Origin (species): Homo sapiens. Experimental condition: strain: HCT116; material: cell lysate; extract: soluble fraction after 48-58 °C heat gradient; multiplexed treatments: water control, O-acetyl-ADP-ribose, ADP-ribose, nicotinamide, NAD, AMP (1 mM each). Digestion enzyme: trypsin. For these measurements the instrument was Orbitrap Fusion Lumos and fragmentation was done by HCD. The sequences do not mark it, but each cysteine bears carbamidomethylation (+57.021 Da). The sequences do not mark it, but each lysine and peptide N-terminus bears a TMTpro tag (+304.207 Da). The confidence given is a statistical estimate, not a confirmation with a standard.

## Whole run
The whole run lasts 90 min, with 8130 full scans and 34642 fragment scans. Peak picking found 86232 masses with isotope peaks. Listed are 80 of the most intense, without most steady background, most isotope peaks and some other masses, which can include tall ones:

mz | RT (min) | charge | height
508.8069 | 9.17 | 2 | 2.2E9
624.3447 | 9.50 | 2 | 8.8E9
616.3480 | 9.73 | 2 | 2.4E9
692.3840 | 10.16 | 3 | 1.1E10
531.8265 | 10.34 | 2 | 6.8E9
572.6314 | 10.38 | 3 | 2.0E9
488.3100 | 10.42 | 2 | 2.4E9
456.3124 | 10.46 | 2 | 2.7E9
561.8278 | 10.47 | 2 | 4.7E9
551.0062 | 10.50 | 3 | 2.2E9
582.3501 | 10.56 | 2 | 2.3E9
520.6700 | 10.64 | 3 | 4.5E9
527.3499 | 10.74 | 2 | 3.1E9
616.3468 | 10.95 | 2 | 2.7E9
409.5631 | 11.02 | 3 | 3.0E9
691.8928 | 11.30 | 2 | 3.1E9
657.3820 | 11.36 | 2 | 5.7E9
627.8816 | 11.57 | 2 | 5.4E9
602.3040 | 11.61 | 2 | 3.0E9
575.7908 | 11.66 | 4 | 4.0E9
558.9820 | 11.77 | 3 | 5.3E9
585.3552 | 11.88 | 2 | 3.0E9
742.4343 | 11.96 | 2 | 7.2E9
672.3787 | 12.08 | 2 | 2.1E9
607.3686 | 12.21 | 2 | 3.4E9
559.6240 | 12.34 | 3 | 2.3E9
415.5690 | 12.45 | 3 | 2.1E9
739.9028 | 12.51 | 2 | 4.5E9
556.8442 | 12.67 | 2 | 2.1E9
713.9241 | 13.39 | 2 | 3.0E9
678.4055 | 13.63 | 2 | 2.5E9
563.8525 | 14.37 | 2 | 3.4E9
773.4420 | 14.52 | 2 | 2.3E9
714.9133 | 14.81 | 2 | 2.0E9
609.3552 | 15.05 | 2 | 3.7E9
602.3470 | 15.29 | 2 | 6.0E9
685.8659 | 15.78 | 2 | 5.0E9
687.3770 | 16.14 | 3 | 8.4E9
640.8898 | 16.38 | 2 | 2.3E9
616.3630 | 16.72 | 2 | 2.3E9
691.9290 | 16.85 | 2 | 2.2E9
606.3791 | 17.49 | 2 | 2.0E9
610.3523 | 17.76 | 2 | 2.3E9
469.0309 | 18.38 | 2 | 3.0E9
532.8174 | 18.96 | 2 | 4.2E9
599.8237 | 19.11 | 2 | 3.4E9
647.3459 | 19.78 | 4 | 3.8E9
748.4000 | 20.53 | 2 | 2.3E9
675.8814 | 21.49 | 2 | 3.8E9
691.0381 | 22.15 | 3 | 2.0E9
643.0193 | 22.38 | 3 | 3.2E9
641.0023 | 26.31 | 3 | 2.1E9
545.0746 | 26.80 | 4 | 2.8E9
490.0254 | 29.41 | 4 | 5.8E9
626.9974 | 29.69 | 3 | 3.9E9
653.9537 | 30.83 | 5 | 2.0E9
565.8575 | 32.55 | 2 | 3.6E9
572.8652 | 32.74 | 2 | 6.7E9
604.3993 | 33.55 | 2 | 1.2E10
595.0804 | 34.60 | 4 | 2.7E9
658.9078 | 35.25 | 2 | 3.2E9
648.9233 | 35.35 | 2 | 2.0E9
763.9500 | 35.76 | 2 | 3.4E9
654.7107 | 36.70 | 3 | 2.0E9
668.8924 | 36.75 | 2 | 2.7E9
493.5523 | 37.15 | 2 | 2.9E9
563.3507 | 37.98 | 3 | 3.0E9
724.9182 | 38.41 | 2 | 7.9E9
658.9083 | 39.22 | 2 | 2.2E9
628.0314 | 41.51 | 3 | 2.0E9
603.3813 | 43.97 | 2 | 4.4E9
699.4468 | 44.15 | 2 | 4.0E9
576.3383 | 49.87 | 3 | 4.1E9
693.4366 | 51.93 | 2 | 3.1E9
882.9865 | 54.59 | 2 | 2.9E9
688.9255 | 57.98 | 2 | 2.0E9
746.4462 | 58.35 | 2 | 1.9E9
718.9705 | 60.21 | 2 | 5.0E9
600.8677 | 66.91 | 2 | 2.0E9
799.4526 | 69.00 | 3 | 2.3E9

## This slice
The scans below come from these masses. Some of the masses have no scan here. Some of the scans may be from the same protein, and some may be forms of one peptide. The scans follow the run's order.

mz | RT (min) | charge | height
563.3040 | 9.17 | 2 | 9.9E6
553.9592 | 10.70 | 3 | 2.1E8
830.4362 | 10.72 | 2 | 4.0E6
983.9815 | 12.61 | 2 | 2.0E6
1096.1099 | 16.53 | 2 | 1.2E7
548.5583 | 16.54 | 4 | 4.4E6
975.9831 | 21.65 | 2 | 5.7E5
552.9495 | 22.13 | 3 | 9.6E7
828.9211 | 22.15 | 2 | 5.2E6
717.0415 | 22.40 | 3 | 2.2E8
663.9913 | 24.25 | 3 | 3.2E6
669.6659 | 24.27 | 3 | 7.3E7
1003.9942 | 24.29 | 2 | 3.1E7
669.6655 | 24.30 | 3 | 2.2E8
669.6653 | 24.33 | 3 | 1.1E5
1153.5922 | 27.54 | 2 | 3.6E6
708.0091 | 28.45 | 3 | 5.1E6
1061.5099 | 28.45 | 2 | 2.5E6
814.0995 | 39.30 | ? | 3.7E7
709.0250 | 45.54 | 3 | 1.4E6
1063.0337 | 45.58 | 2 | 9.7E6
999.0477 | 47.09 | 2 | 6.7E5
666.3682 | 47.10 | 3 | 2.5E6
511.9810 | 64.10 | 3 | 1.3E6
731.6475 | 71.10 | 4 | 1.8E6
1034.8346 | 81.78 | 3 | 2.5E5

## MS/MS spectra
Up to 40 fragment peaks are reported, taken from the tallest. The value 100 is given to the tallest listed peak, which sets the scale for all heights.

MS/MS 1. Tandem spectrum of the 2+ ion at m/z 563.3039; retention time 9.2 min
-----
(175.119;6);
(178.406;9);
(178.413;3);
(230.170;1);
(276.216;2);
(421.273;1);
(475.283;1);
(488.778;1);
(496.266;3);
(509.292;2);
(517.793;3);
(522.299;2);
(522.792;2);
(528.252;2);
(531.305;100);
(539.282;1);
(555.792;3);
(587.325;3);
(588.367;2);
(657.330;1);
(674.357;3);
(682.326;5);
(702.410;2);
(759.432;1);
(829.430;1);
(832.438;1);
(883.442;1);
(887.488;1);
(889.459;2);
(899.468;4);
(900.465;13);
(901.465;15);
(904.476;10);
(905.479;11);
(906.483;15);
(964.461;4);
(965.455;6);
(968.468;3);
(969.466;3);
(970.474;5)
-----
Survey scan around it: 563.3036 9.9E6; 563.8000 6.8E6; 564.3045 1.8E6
Proposed peptide: M(ox)SLNGQR
Confidence: very likely
Next best: -
Annotation: p-64(2+) = 531.305 | y1 = 175.119 | y5 = 587.325 | y6 = 674.357 | b3-64 = 588.367 | b4-64 = 702.410 | b2 = 539.282 | b2-64 = 475.283 | y6-17 = 657.330 | b6-64 = 887.488 | b5-64 = 759.432

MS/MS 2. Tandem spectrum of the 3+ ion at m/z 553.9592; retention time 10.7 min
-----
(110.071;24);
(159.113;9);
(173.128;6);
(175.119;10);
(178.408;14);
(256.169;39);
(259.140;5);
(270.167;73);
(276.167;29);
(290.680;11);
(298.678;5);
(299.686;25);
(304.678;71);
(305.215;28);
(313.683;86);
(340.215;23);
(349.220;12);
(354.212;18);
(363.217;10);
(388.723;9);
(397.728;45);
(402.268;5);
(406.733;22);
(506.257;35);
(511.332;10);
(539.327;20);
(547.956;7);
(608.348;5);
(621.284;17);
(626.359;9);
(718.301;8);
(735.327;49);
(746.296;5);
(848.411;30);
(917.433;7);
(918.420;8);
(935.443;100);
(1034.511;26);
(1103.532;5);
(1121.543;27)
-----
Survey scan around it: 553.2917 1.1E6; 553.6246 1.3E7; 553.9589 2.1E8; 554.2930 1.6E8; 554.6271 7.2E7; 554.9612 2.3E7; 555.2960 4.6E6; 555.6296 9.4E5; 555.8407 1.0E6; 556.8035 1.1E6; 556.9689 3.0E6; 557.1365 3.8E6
Proposed peptide: PHSVSLNDTETR
Confidence: near certain
Next best: -
Annotation: y8 = 935.443 | b3(2+) = 313.683 | b2(2+) = 270.167 | b3-18(2+) = 304.678 | y6 = 735.327 | b5-18(2+) = 397.728 | y4 = 506.257 | y7 = 848.411 | y2 = 276.167 | cleaved tag = 305.215 | y10 = 1121.543 | y9 = 1034.511 | immonium H = 110.071 | b5(2+) = 406.733 | b2 = 539.327 | b4-18(2+) = 354.212 | y5 = 621.284 | y1 = 175.119 | b4(2+) = 363.217 | a2 = 511.332 | b3 = 626.359 | y8-17 = 918.420 | y6-17 = 718.301 | p-18(3+) = 547.956 | y8-18 = 917.433 | b1 = 402.268 | b3-18 = 608.348 | y10-18 = 1103.532 | y2-17 = 259.140

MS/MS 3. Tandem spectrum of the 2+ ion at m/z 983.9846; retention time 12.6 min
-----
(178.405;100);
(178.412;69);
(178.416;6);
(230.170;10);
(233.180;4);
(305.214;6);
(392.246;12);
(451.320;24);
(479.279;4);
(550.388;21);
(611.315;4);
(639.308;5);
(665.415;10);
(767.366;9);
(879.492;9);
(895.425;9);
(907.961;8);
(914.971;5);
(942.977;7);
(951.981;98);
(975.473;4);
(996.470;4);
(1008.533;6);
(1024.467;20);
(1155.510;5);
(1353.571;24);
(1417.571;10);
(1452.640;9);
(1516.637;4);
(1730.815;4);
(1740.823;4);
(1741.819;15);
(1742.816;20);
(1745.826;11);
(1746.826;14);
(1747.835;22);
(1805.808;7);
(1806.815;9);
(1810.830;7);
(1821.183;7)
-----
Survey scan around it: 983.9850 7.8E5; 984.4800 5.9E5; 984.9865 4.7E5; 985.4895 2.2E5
Proposed peptide: SSCQQEMM(ox)DVK
Confidence: very likely
Next best: -
Annotation: p-64(2+) = 951.981 | y1 = 451.320 | b9-64 = 1353.571 | y2 = 550.388 | b6 = 1024.467 | b1 = 392.246 | b9 = 1417.571 | y3 = 665.415 | b5 = 895.425 | y5-64 = 879.492 | b4 = 767.366 | b10-64 = 1452.640 | cleaved tag = 305.214 | y6-64 = 1008.533 | b7 = 1155.510 | b3 = 639.308 | b10 = 1516.637 | a6 = 996.470 | a3 = 611.315 | p-17(2+) = 975.473 | b2 = 479.279

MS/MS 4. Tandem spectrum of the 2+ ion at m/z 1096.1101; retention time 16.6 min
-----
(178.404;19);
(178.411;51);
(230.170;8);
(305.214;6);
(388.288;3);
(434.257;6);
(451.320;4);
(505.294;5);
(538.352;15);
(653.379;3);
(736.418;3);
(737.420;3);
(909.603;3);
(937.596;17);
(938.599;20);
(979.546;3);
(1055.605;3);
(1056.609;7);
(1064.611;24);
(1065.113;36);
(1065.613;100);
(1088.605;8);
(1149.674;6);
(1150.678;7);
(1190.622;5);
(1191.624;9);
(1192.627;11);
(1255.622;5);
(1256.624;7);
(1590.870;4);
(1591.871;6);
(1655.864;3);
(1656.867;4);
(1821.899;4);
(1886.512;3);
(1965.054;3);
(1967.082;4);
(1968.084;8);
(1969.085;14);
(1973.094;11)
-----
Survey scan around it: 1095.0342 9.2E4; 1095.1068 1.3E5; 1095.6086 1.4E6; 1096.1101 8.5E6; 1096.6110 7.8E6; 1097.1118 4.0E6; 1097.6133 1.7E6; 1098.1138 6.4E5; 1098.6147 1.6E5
Proposed peptide: EAKPDELM(ox)DSK
Confidence: very likely
Next best: -
Annotation: b3 = 937.596 | y2 = 538.352 | b5 iso1 = 1150.678 | cleaved tag = 305.214 | b5 = 1149.674 | b1 = 434.257 | y8-64 = 1190.622 | b2 = 505.294 | y1 = 451.320 | a3 = 909.603 | y4-64 = 736.418 | y3 = 653.379

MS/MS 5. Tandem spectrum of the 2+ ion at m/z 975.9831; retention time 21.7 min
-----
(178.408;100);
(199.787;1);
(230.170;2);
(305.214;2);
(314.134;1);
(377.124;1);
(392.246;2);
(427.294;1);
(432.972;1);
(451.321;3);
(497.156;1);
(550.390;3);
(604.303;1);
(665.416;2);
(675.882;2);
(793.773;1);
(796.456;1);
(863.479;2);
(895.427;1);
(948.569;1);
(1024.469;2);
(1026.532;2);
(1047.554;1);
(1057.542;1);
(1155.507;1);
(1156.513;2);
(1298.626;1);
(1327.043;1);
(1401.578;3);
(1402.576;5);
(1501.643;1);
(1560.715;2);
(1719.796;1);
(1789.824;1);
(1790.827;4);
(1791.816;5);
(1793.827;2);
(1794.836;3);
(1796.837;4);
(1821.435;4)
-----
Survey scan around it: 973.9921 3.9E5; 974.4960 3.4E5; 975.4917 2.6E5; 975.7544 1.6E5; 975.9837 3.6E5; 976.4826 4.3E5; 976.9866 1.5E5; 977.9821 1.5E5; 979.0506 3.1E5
Compared with scan 3, the neutral mass is about 16.00 Da lighter. Recurring here: scan 3's b1, b5, b6, b7, y1, y2 and y3. Moved by the same mass: scan 3's b9 to 1401.578.
Proposed peptide: SSCQQEMMDVK
Confidence: very likely
Next best: -
Annotation: b9 iso1 = 1402.576 | b9 = 1401.578 | y1 = 451.321 | y2 = 550.390 | cleaved tag = 305.214 | b6 = 1024.469 | b1 = 392.246 | y3 = 665.416 | b7 = 1155.507 | b5 = 895.427 | y4 = 796.456

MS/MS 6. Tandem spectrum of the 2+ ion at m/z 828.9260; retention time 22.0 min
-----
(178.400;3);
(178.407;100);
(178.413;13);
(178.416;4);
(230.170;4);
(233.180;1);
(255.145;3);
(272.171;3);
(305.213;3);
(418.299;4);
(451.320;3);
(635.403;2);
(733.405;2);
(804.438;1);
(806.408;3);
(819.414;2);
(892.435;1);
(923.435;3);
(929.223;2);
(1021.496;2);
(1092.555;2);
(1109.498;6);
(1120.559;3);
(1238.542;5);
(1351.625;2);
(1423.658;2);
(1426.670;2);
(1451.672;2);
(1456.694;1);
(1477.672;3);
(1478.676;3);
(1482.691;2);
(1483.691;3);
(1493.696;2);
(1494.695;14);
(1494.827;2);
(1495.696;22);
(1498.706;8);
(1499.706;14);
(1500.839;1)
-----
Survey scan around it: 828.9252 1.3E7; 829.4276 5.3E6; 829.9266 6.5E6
Proposed peptide: LEGEACGVYTPR as its M+1 isotope
Confidence: very likely
Next best: -
Annotation: y10 = 1109.498 | y11 = 1238.542 | b1 = 418.299 | b8 = 1120.559 | y2-17 = 255.145 | y8 = 923.435 | y2 = 272.171 | cleaved tag = 305.213 | p-18(2+) = 819.414 | b7 = 1021.496 | b4 = 733.405 | b5 = 804.438

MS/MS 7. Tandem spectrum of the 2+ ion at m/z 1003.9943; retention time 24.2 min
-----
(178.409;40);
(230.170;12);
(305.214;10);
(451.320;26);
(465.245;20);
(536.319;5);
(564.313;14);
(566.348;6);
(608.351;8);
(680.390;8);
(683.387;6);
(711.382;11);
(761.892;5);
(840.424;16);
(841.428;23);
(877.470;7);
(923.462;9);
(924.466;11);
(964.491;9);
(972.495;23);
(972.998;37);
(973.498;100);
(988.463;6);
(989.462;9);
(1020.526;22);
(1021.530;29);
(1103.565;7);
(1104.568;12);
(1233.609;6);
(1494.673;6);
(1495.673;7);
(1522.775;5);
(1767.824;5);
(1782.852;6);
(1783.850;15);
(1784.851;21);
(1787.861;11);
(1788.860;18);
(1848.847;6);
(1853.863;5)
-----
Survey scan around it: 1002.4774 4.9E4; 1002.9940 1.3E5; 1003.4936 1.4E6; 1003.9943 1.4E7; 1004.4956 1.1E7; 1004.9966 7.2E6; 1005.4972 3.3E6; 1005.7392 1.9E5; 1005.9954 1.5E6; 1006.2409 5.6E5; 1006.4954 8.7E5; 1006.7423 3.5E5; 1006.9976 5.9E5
Proposed peptide: CVFEM(ox)PNENDK
Confidence: near certain
Next best: -
Annotation: y1 = 451.320 | y6 = 1020.526 | b1 = 465.245 | b4 = 840.424 | b2 = 564.313 | b3 = 711.382 | cleaved tag = 305.214 | b5-64 = 923.462 | y3 = 680.390 | y7-64 = 1103.565 | a3 = 683.387 | y2 = 566.348 | a2 = 536.319

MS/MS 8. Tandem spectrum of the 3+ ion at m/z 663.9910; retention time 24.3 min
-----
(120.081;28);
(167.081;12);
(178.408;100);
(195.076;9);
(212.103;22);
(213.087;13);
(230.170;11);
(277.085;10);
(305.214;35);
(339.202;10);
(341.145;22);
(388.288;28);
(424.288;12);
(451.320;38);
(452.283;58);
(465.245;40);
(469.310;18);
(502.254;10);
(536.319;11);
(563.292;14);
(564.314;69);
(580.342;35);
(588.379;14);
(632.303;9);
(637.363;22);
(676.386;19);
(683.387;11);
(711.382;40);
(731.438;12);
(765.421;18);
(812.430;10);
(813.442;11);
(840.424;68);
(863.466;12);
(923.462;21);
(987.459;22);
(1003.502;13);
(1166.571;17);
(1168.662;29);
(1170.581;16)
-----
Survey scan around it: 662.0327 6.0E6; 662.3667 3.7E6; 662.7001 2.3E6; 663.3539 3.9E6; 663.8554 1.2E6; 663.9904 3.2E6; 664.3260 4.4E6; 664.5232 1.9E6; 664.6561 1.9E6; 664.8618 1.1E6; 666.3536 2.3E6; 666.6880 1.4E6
Proposed peptide: CVFEM(ox)PNEN(-nh3)DK
Confidence: long shot
Next best: CVFEM(ox)PN(-nh3)ENDK - long shot
Too few site-determining ions to place the modification firmly.
Annotation (top candidate): b2 = 564.314 | b4 = 840.424 | b3 = 711.382 | b1 = 465.245 | y1 = 451.320 | cleaved tag = 305.214 | immonium F = 120.081 | b5 = 987.459 | internal-PNE = 341.145 | b5-64 = 923.462 | y6 = 1003.502 | a2 = 536.319 | a3 = 683.387 | a4 = 812.430 | y6(2+) = 502.254

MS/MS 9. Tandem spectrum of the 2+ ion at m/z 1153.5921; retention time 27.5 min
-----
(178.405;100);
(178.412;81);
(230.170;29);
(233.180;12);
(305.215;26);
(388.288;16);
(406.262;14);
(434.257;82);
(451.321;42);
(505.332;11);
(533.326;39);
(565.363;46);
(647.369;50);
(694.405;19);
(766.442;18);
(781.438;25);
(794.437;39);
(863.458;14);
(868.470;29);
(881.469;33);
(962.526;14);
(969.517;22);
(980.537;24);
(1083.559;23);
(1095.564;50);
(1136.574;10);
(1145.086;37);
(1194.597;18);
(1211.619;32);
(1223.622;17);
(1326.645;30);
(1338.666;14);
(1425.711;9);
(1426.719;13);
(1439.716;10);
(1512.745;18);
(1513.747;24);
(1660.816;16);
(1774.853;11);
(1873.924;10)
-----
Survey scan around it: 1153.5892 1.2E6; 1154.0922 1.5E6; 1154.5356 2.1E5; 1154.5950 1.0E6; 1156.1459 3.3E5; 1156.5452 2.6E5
Proposed peptide: EVNFSVDQNTSSENK
Confidence: near certain
Next best: -
Annotation: b1 = 434.257 | b3 = 647.369 | b7 = 1095.564 | y2 = 565.363 | y1 = 451.321 | b2 = 533.326 | b4 = 794.437 | p-17(2+) = 1145.086 | b5 = 881.469 | y8 = 1211.619 | y9 = 1326.645 | y5 = 868.470 | cleaved tag = 305.215 | y4 = 781.438 | y11 iso1 = 1513.747 | b6 = 980.537 | y7 = 1083.559 | y6 = 969.517 | y3 = 694.405 | a4 = 766.442 | y11 = 1512.745 | y8-17 = 1194.597 | b8 = 1223.622 | a1 = 406.262 | b6-18 = 962.526 | b5-18 = 863.458 | y10 iso1 = 1426.719 | a2 = 505.332 | y10 = 1425.711

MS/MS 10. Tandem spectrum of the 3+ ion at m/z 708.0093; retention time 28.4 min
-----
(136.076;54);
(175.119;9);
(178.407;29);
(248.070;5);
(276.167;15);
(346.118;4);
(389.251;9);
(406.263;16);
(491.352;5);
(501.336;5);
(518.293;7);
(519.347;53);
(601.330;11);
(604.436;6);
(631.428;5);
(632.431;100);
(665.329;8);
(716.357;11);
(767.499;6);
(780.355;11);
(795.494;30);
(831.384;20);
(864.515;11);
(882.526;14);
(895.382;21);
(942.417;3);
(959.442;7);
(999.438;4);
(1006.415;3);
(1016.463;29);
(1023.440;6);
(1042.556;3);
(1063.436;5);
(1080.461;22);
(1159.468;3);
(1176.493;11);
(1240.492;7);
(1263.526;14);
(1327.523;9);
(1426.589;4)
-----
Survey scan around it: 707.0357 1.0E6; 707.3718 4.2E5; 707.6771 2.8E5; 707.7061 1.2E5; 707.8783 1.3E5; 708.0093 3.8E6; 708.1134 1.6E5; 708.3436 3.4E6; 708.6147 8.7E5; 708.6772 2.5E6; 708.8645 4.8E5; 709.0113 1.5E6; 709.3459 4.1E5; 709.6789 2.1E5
Proposed peptide: TILYSCGQDDM(ox)EITR
Confidence: near certain
Next best: -
Annotation: b3 = 632.431 | immonium Y = 136.076 | b2 = 519.347 | b4 = 795.494 | y9-64 = 1016.463 | y9 = 1080.461 | y7 = 895.382 | y7-64 = 831.384 | b1 = 406.263 | y2 = 276.167 | b5 = 882.526 | y11-64 = 1263.526 | y10-64 = 1176.493 | y5-64 = 601.330 | b5-18 = 864.515 | y6 = 780.355 | y6-64 = 716.357 | y3 = 389.251 | y1 = 175.119 | y11 = 1327.523 | y5 = 665.329 | y8-64 = 959.442 | y4 = 518.293 | y10 = 1240.492 | a4 = 767.499 | a3 = 604.436 | y8 = 1023.440 | internal-SC = 248.070 | a2 = 491.352 | y9-17 = 1063.436 | b2-18 = 501.336 | y12-64 = 1426.589 | internal-CGQ = 346.118 | b6 = 1042.556 | y8-17 = 1006.415

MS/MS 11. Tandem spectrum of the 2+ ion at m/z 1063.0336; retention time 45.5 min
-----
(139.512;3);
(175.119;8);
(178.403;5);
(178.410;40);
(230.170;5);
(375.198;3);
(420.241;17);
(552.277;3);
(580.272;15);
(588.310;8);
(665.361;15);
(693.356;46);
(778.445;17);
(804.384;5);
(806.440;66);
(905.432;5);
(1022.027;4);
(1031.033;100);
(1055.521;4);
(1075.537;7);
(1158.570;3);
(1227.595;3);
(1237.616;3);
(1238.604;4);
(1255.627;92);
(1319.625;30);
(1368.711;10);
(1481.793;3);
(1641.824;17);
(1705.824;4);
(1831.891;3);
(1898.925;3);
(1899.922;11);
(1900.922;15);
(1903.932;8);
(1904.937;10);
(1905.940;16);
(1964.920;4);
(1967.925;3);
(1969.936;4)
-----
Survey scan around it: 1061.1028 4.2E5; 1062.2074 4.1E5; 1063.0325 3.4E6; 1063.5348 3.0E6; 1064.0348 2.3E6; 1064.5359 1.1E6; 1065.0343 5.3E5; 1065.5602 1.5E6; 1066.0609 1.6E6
Proposed peptide: DCLIPM(ox)GITSENVAER
Confidence: near certain
Next best: -
Annotation: p-64(2+) = 1031.033 | y12-64 = 1255.627 | b4 = 806.440 | b3 = 693.356 | y12 = 1319.625 | a4 = 778.445 | y15-64 = 1641.824 | b1 = 420.241 | a3 = 665.361 | b2 = 580.272 | y13-64 = 1368.711 | y5 = 588.310 | y1 = 175.119 | y10 = 1075.537 | y7 = 804.384 | y8 = 905.432 | y15 = 1705.824 | y11-64 = 1158.570 | y14-64 = 1481.793 | y3 = 375.198 | a2 = 552.277

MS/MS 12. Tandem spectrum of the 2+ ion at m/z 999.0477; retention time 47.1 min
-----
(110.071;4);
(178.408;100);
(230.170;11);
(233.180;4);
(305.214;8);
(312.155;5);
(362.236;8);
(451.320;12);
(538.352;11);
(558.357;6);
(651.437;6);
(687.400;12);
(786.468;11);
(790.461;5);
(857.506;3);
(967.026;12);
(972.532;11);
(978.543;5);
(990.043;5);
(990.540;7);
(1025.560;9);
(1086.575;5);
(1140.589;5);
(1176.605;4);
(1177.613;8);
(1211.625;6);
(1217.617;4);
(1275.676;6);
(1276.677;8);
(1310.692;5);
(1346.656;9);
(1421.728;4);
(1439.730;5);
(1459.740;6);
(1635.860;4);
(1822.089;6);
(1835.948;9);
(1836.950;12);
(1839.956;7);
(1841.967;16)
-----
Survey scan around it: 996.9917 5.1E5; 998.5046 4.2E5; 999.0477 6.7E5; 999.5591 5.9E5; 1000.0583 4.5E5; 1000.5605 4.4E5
Proposed peptide: GPVEVADNMELSK
Confidence: near certain
Next best: -
Annotation: b4 = 687.400 | y1 = 451.320 | y2 = 538.352 | b5 = 786.468 | b7 = 972.532 | b10 = 1346.656 | y6 = 1025.560 | b1 = 362.236 | cleaved tag = 305.214 | p-17(2+) = 990.540 | y3 = 651.437 | y8 = 1211.625 | b3 = 558.357 | b11 = 1459.740 | y10 = 1439.730 | y9 = 1310.692 | y7 = 1140.589 | b8 = 1086.575 | p-18(2+) = 990.043 | y12 = 1635.860 | b9 = 1217.617 | y10-18 = 1421.728 | b6 = 857.506

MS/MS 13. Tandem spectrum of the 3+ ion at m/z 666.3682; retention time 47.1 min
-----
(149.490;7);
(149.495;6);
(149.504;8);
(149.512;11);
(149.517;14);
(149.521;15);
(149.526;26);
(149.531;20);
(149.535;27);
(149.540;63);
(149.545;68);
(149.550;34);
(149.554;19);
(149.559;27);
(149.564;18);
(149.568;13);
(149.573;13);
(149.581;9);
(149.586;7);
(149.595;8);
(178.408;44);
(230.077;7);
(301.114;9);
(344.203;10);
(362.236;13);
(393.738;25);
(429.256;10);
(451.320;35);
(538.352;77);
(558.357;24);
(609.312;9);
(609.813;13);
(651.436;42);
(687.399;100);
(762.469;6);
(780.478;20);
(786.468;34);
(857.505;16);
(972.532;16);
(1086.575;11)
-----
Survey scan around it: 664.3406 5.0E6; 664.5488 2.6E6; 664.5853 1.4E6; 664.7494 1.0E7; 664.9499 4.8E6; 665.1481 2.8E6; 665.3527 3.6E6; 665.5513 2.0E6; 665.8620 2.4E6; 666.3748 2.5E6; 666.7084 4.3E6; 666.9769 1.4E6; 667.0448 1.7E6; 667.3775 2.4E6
The same neutral mass as scan 12, in a different charge state and at about the same time. Shared peaks include scan 12's b4, b5, b6, b7, b8, y1, y2 and y3.
Proposed peptide: GPVEVADNMELSK
Confidence: near certain
Next best: -
Annotation: b4 = 687.399 | y2 = 538.352 | y3 = 651.436 | y1 = 451.320 | b5 = 786.468 | b3 = 558.357 | y4 = 780.478 | b7 = 972.532 | b6 = 857.505 | b1 = 362.236 | b8 = 1086.575 | internal-ADN = 301.114 | internal-DN = 230.077 | y4-18 = 762.469

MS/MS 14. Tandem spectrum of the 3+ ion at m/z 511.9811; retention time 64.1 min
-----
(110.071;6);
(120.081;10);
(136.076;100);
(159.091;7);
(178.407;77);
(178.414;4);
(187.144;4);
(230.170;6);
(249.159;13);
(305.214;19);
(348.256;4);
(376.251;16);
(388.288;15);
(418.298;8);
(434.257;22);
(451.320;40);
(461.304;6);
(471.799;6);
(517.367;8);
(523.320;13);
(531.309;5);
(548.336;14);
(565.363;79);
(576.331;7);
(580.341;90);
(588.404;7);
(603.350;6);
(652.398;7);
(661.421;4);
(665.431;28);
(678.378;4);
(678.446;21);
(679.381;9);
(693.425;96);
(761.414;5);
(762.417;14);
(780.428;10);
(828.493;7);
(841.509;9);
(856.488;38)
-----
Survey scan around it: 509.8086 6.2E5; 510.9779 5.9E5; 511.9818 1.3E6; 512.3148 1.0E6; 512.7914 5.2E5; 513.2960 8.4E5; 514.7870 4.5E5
Proposed peptide: AFGIYLNK
Confidence: near certain
Next best: -
Annotation: immonium Y = 136.076 | b4 = 693.425 | b3 = 580.341 | y2 = 565.363 | y1 = 451.320 | b5 = 856.488 | a4 = 665.431 | y3 = 678.446 | cleaved tag = 305.214 | b1 = 376.251 | y2-17 = 548.336 | b2 = 523.320 | immonium F = 120.081 | y4 = 841.509 | a5 = 828.493 | a1 = 348.256 | y3-17 = 661.421

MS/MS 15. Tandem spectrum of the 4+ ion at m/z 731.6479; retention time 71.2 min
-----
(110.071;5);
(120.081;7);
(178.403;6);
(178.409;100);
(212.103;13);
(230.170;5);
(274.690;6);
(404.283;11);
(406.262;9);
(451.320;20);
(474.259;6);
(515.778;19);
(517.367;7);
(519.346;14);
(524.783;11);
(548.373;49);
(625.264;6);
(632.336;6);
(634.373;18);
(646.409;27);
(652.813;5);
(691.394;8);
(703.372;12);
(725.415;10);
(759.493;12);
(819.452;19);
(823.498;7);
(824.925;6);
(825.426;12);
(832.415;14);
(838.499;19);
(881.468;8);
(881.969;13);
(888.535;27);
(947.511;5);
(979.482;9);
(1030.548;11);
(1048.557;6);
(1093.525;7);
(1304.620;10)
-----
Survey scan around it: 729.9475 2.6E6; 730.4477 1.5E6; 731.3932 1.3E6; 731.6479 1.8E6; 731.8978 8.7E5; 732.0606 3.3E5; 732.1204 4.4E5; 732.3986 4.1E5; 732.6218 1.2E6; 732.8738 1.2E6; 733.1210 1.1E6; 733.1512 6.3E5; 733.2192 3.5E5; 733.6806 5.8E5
Proposed peptide: no confident match

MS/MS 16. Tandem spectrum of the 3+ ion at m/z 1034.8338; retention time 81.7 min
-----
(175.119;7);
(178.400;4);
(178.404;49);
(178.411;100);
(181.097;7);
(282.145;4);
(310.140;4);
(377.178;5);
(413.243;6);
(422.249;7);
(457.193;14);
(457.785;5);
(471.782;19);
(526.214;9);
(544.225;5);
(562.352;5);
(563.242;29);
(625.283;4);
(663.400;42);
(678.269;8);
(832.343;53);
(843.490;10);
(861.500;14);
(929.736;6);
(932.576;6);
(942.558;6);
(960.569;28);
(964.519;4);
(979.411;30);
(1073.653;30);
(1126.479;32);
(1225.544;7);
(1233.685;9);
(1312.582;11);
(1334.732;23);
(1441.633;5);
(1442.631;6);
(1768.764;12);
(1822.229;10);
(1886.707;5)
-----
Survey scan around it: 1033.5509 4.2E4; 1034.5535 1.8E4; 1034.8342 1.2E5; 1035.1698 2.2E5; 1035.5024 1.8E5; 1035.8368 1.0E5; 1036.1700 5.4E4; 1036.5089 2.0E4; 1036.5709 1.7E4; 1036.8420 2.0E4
Proposed peptide: SLGTPTVICTPTEESVFFPGN(deam)GESDR
Confidence: near certain
Next best: -
Annotation: y8 = 832.343 | b4 = 663.400 | y10 = 1126.479 | y9 = 979.411 | b8 = 1073.653 | y5 = 563.242 | b7 = 960.569 | b10 = 1334.732 | internal-PTEE = 457.193 | b6 = 861.500 | y16 = 1768.764 | y12 = 1312.582 | b6-18 = 843.490 | b9 = 1233.685 | y6 = 678.269 | y1 = 175.119 | y11 = 1225.544 | b7-18 = 942.558 | a7 = 932.576 | y13 iso1 = 1442.631 | y13 = 1441.633 | y3 = 377.178 | b3 = 562.352 | internal-PTEES = 544.225

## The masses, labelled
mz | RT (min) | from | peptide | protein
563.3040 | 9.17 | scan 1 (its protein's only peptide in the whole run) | M(ox)SLNGQR | IGFBP2 (rests on one peptide)
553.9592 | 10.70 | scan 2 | PHSVSLNDTETR | VAPA
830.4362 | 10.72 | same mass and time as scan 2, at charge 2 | PHSVSLNDTETR | VAPA
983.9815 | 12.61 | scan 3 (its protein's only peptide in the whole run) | SSCQQEMM(ox)DVK | LYPLA1 (rests on one peptide)
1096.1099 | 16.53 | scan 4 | EAKPDELM(ox)DSK | VAPA
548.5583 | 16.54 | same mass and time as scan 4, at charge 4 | EAKPDELM(ox)DSK | VAPA
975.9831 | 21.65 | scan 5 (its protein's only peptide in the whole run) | SSCQQEMMDVK | LYPLA1 (rests on one peptide)
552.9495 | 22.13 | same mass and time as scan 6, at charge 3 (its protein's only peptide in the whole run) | LEGEACGVYTPR as its M+1 isotope | IGFBP2 (rests on one peptide)
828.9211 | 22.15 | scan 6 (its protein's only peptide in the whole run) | LEGEACGVYTPR as its M+1 isotope | IGFBP2 (rests on one peptide)
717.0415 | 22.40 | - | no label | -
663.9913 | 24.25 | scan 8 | CVFEM(ox)PNEN(-nh3)DK (only a guess) | VAPA, if the peptide is right
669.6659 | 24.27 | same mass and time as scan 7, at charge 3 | CVFEM(ox)PNENDK | VAPA
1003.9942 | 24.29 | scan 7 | CVFEM(ox)PNENDK | VAPA
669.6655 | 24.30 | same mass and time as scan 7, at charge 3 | CVFEM(ox)PNENDK | VAPA
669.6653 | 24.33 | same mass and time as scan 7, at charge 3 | CVFEM(ox)PNENDK | VAPA
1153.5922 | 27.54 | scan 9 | EVNFSVDQNTSSENK | KNL1
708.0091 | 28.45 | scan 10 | TILYSCGQDDM(ox)EITR | KNL1
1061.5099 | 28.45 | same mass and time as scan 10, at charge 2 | TILYSCGQDDM(ox)EITR | KNL1
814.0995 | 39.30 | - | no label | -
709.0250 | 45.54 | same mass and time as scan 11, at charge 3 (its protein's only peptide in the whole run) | DCLIPM(ox)GITSENVAER | ACAA1 (rests on one peptide)
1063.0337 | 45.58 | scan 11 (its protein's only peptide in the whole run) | DCLIPM(ox)GITSENVAER | ACAA1 (rests on one peptide)
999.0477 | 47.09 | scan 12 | GPVEVADNMELSK | KNL1
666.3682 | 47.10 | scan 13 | GPVEVADNMELSK | KNL1
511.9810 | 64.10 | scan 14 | AFGIYLNK | KNL1
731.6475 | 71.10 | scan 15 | no label | -
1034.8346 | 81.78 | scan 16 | SLGTPTVICTPTEESVFFPGN(deam)GESDR | KNL1

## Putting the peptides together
- Scans 1 and 6: 2 peptides of Insulin-like growth factor-binding protein 2 (IGFBP2, P18065). These scans cover residues 93-104 and 274-280 of its 325 residues.
- Scans 2, 4 and 7: 3 peptides of Vesicle-associated membrane protein-associated protein A (VAPA, Q9P0L0). These scans cover residues 115-125, 128-138 and 162-173 of its 249 residues. Scan 8 may belong here too.
- Scans 9, 10, 12, 13, 14 and 16: 5 peptides of Outer kinetochore KNL1 complex subunit KNL1 (KNL1, Q8NG31). These scans cover residues 224-238, 1008-1033, 1052-1064, 1142-1156 and 1992-1999 of its 2342 residues.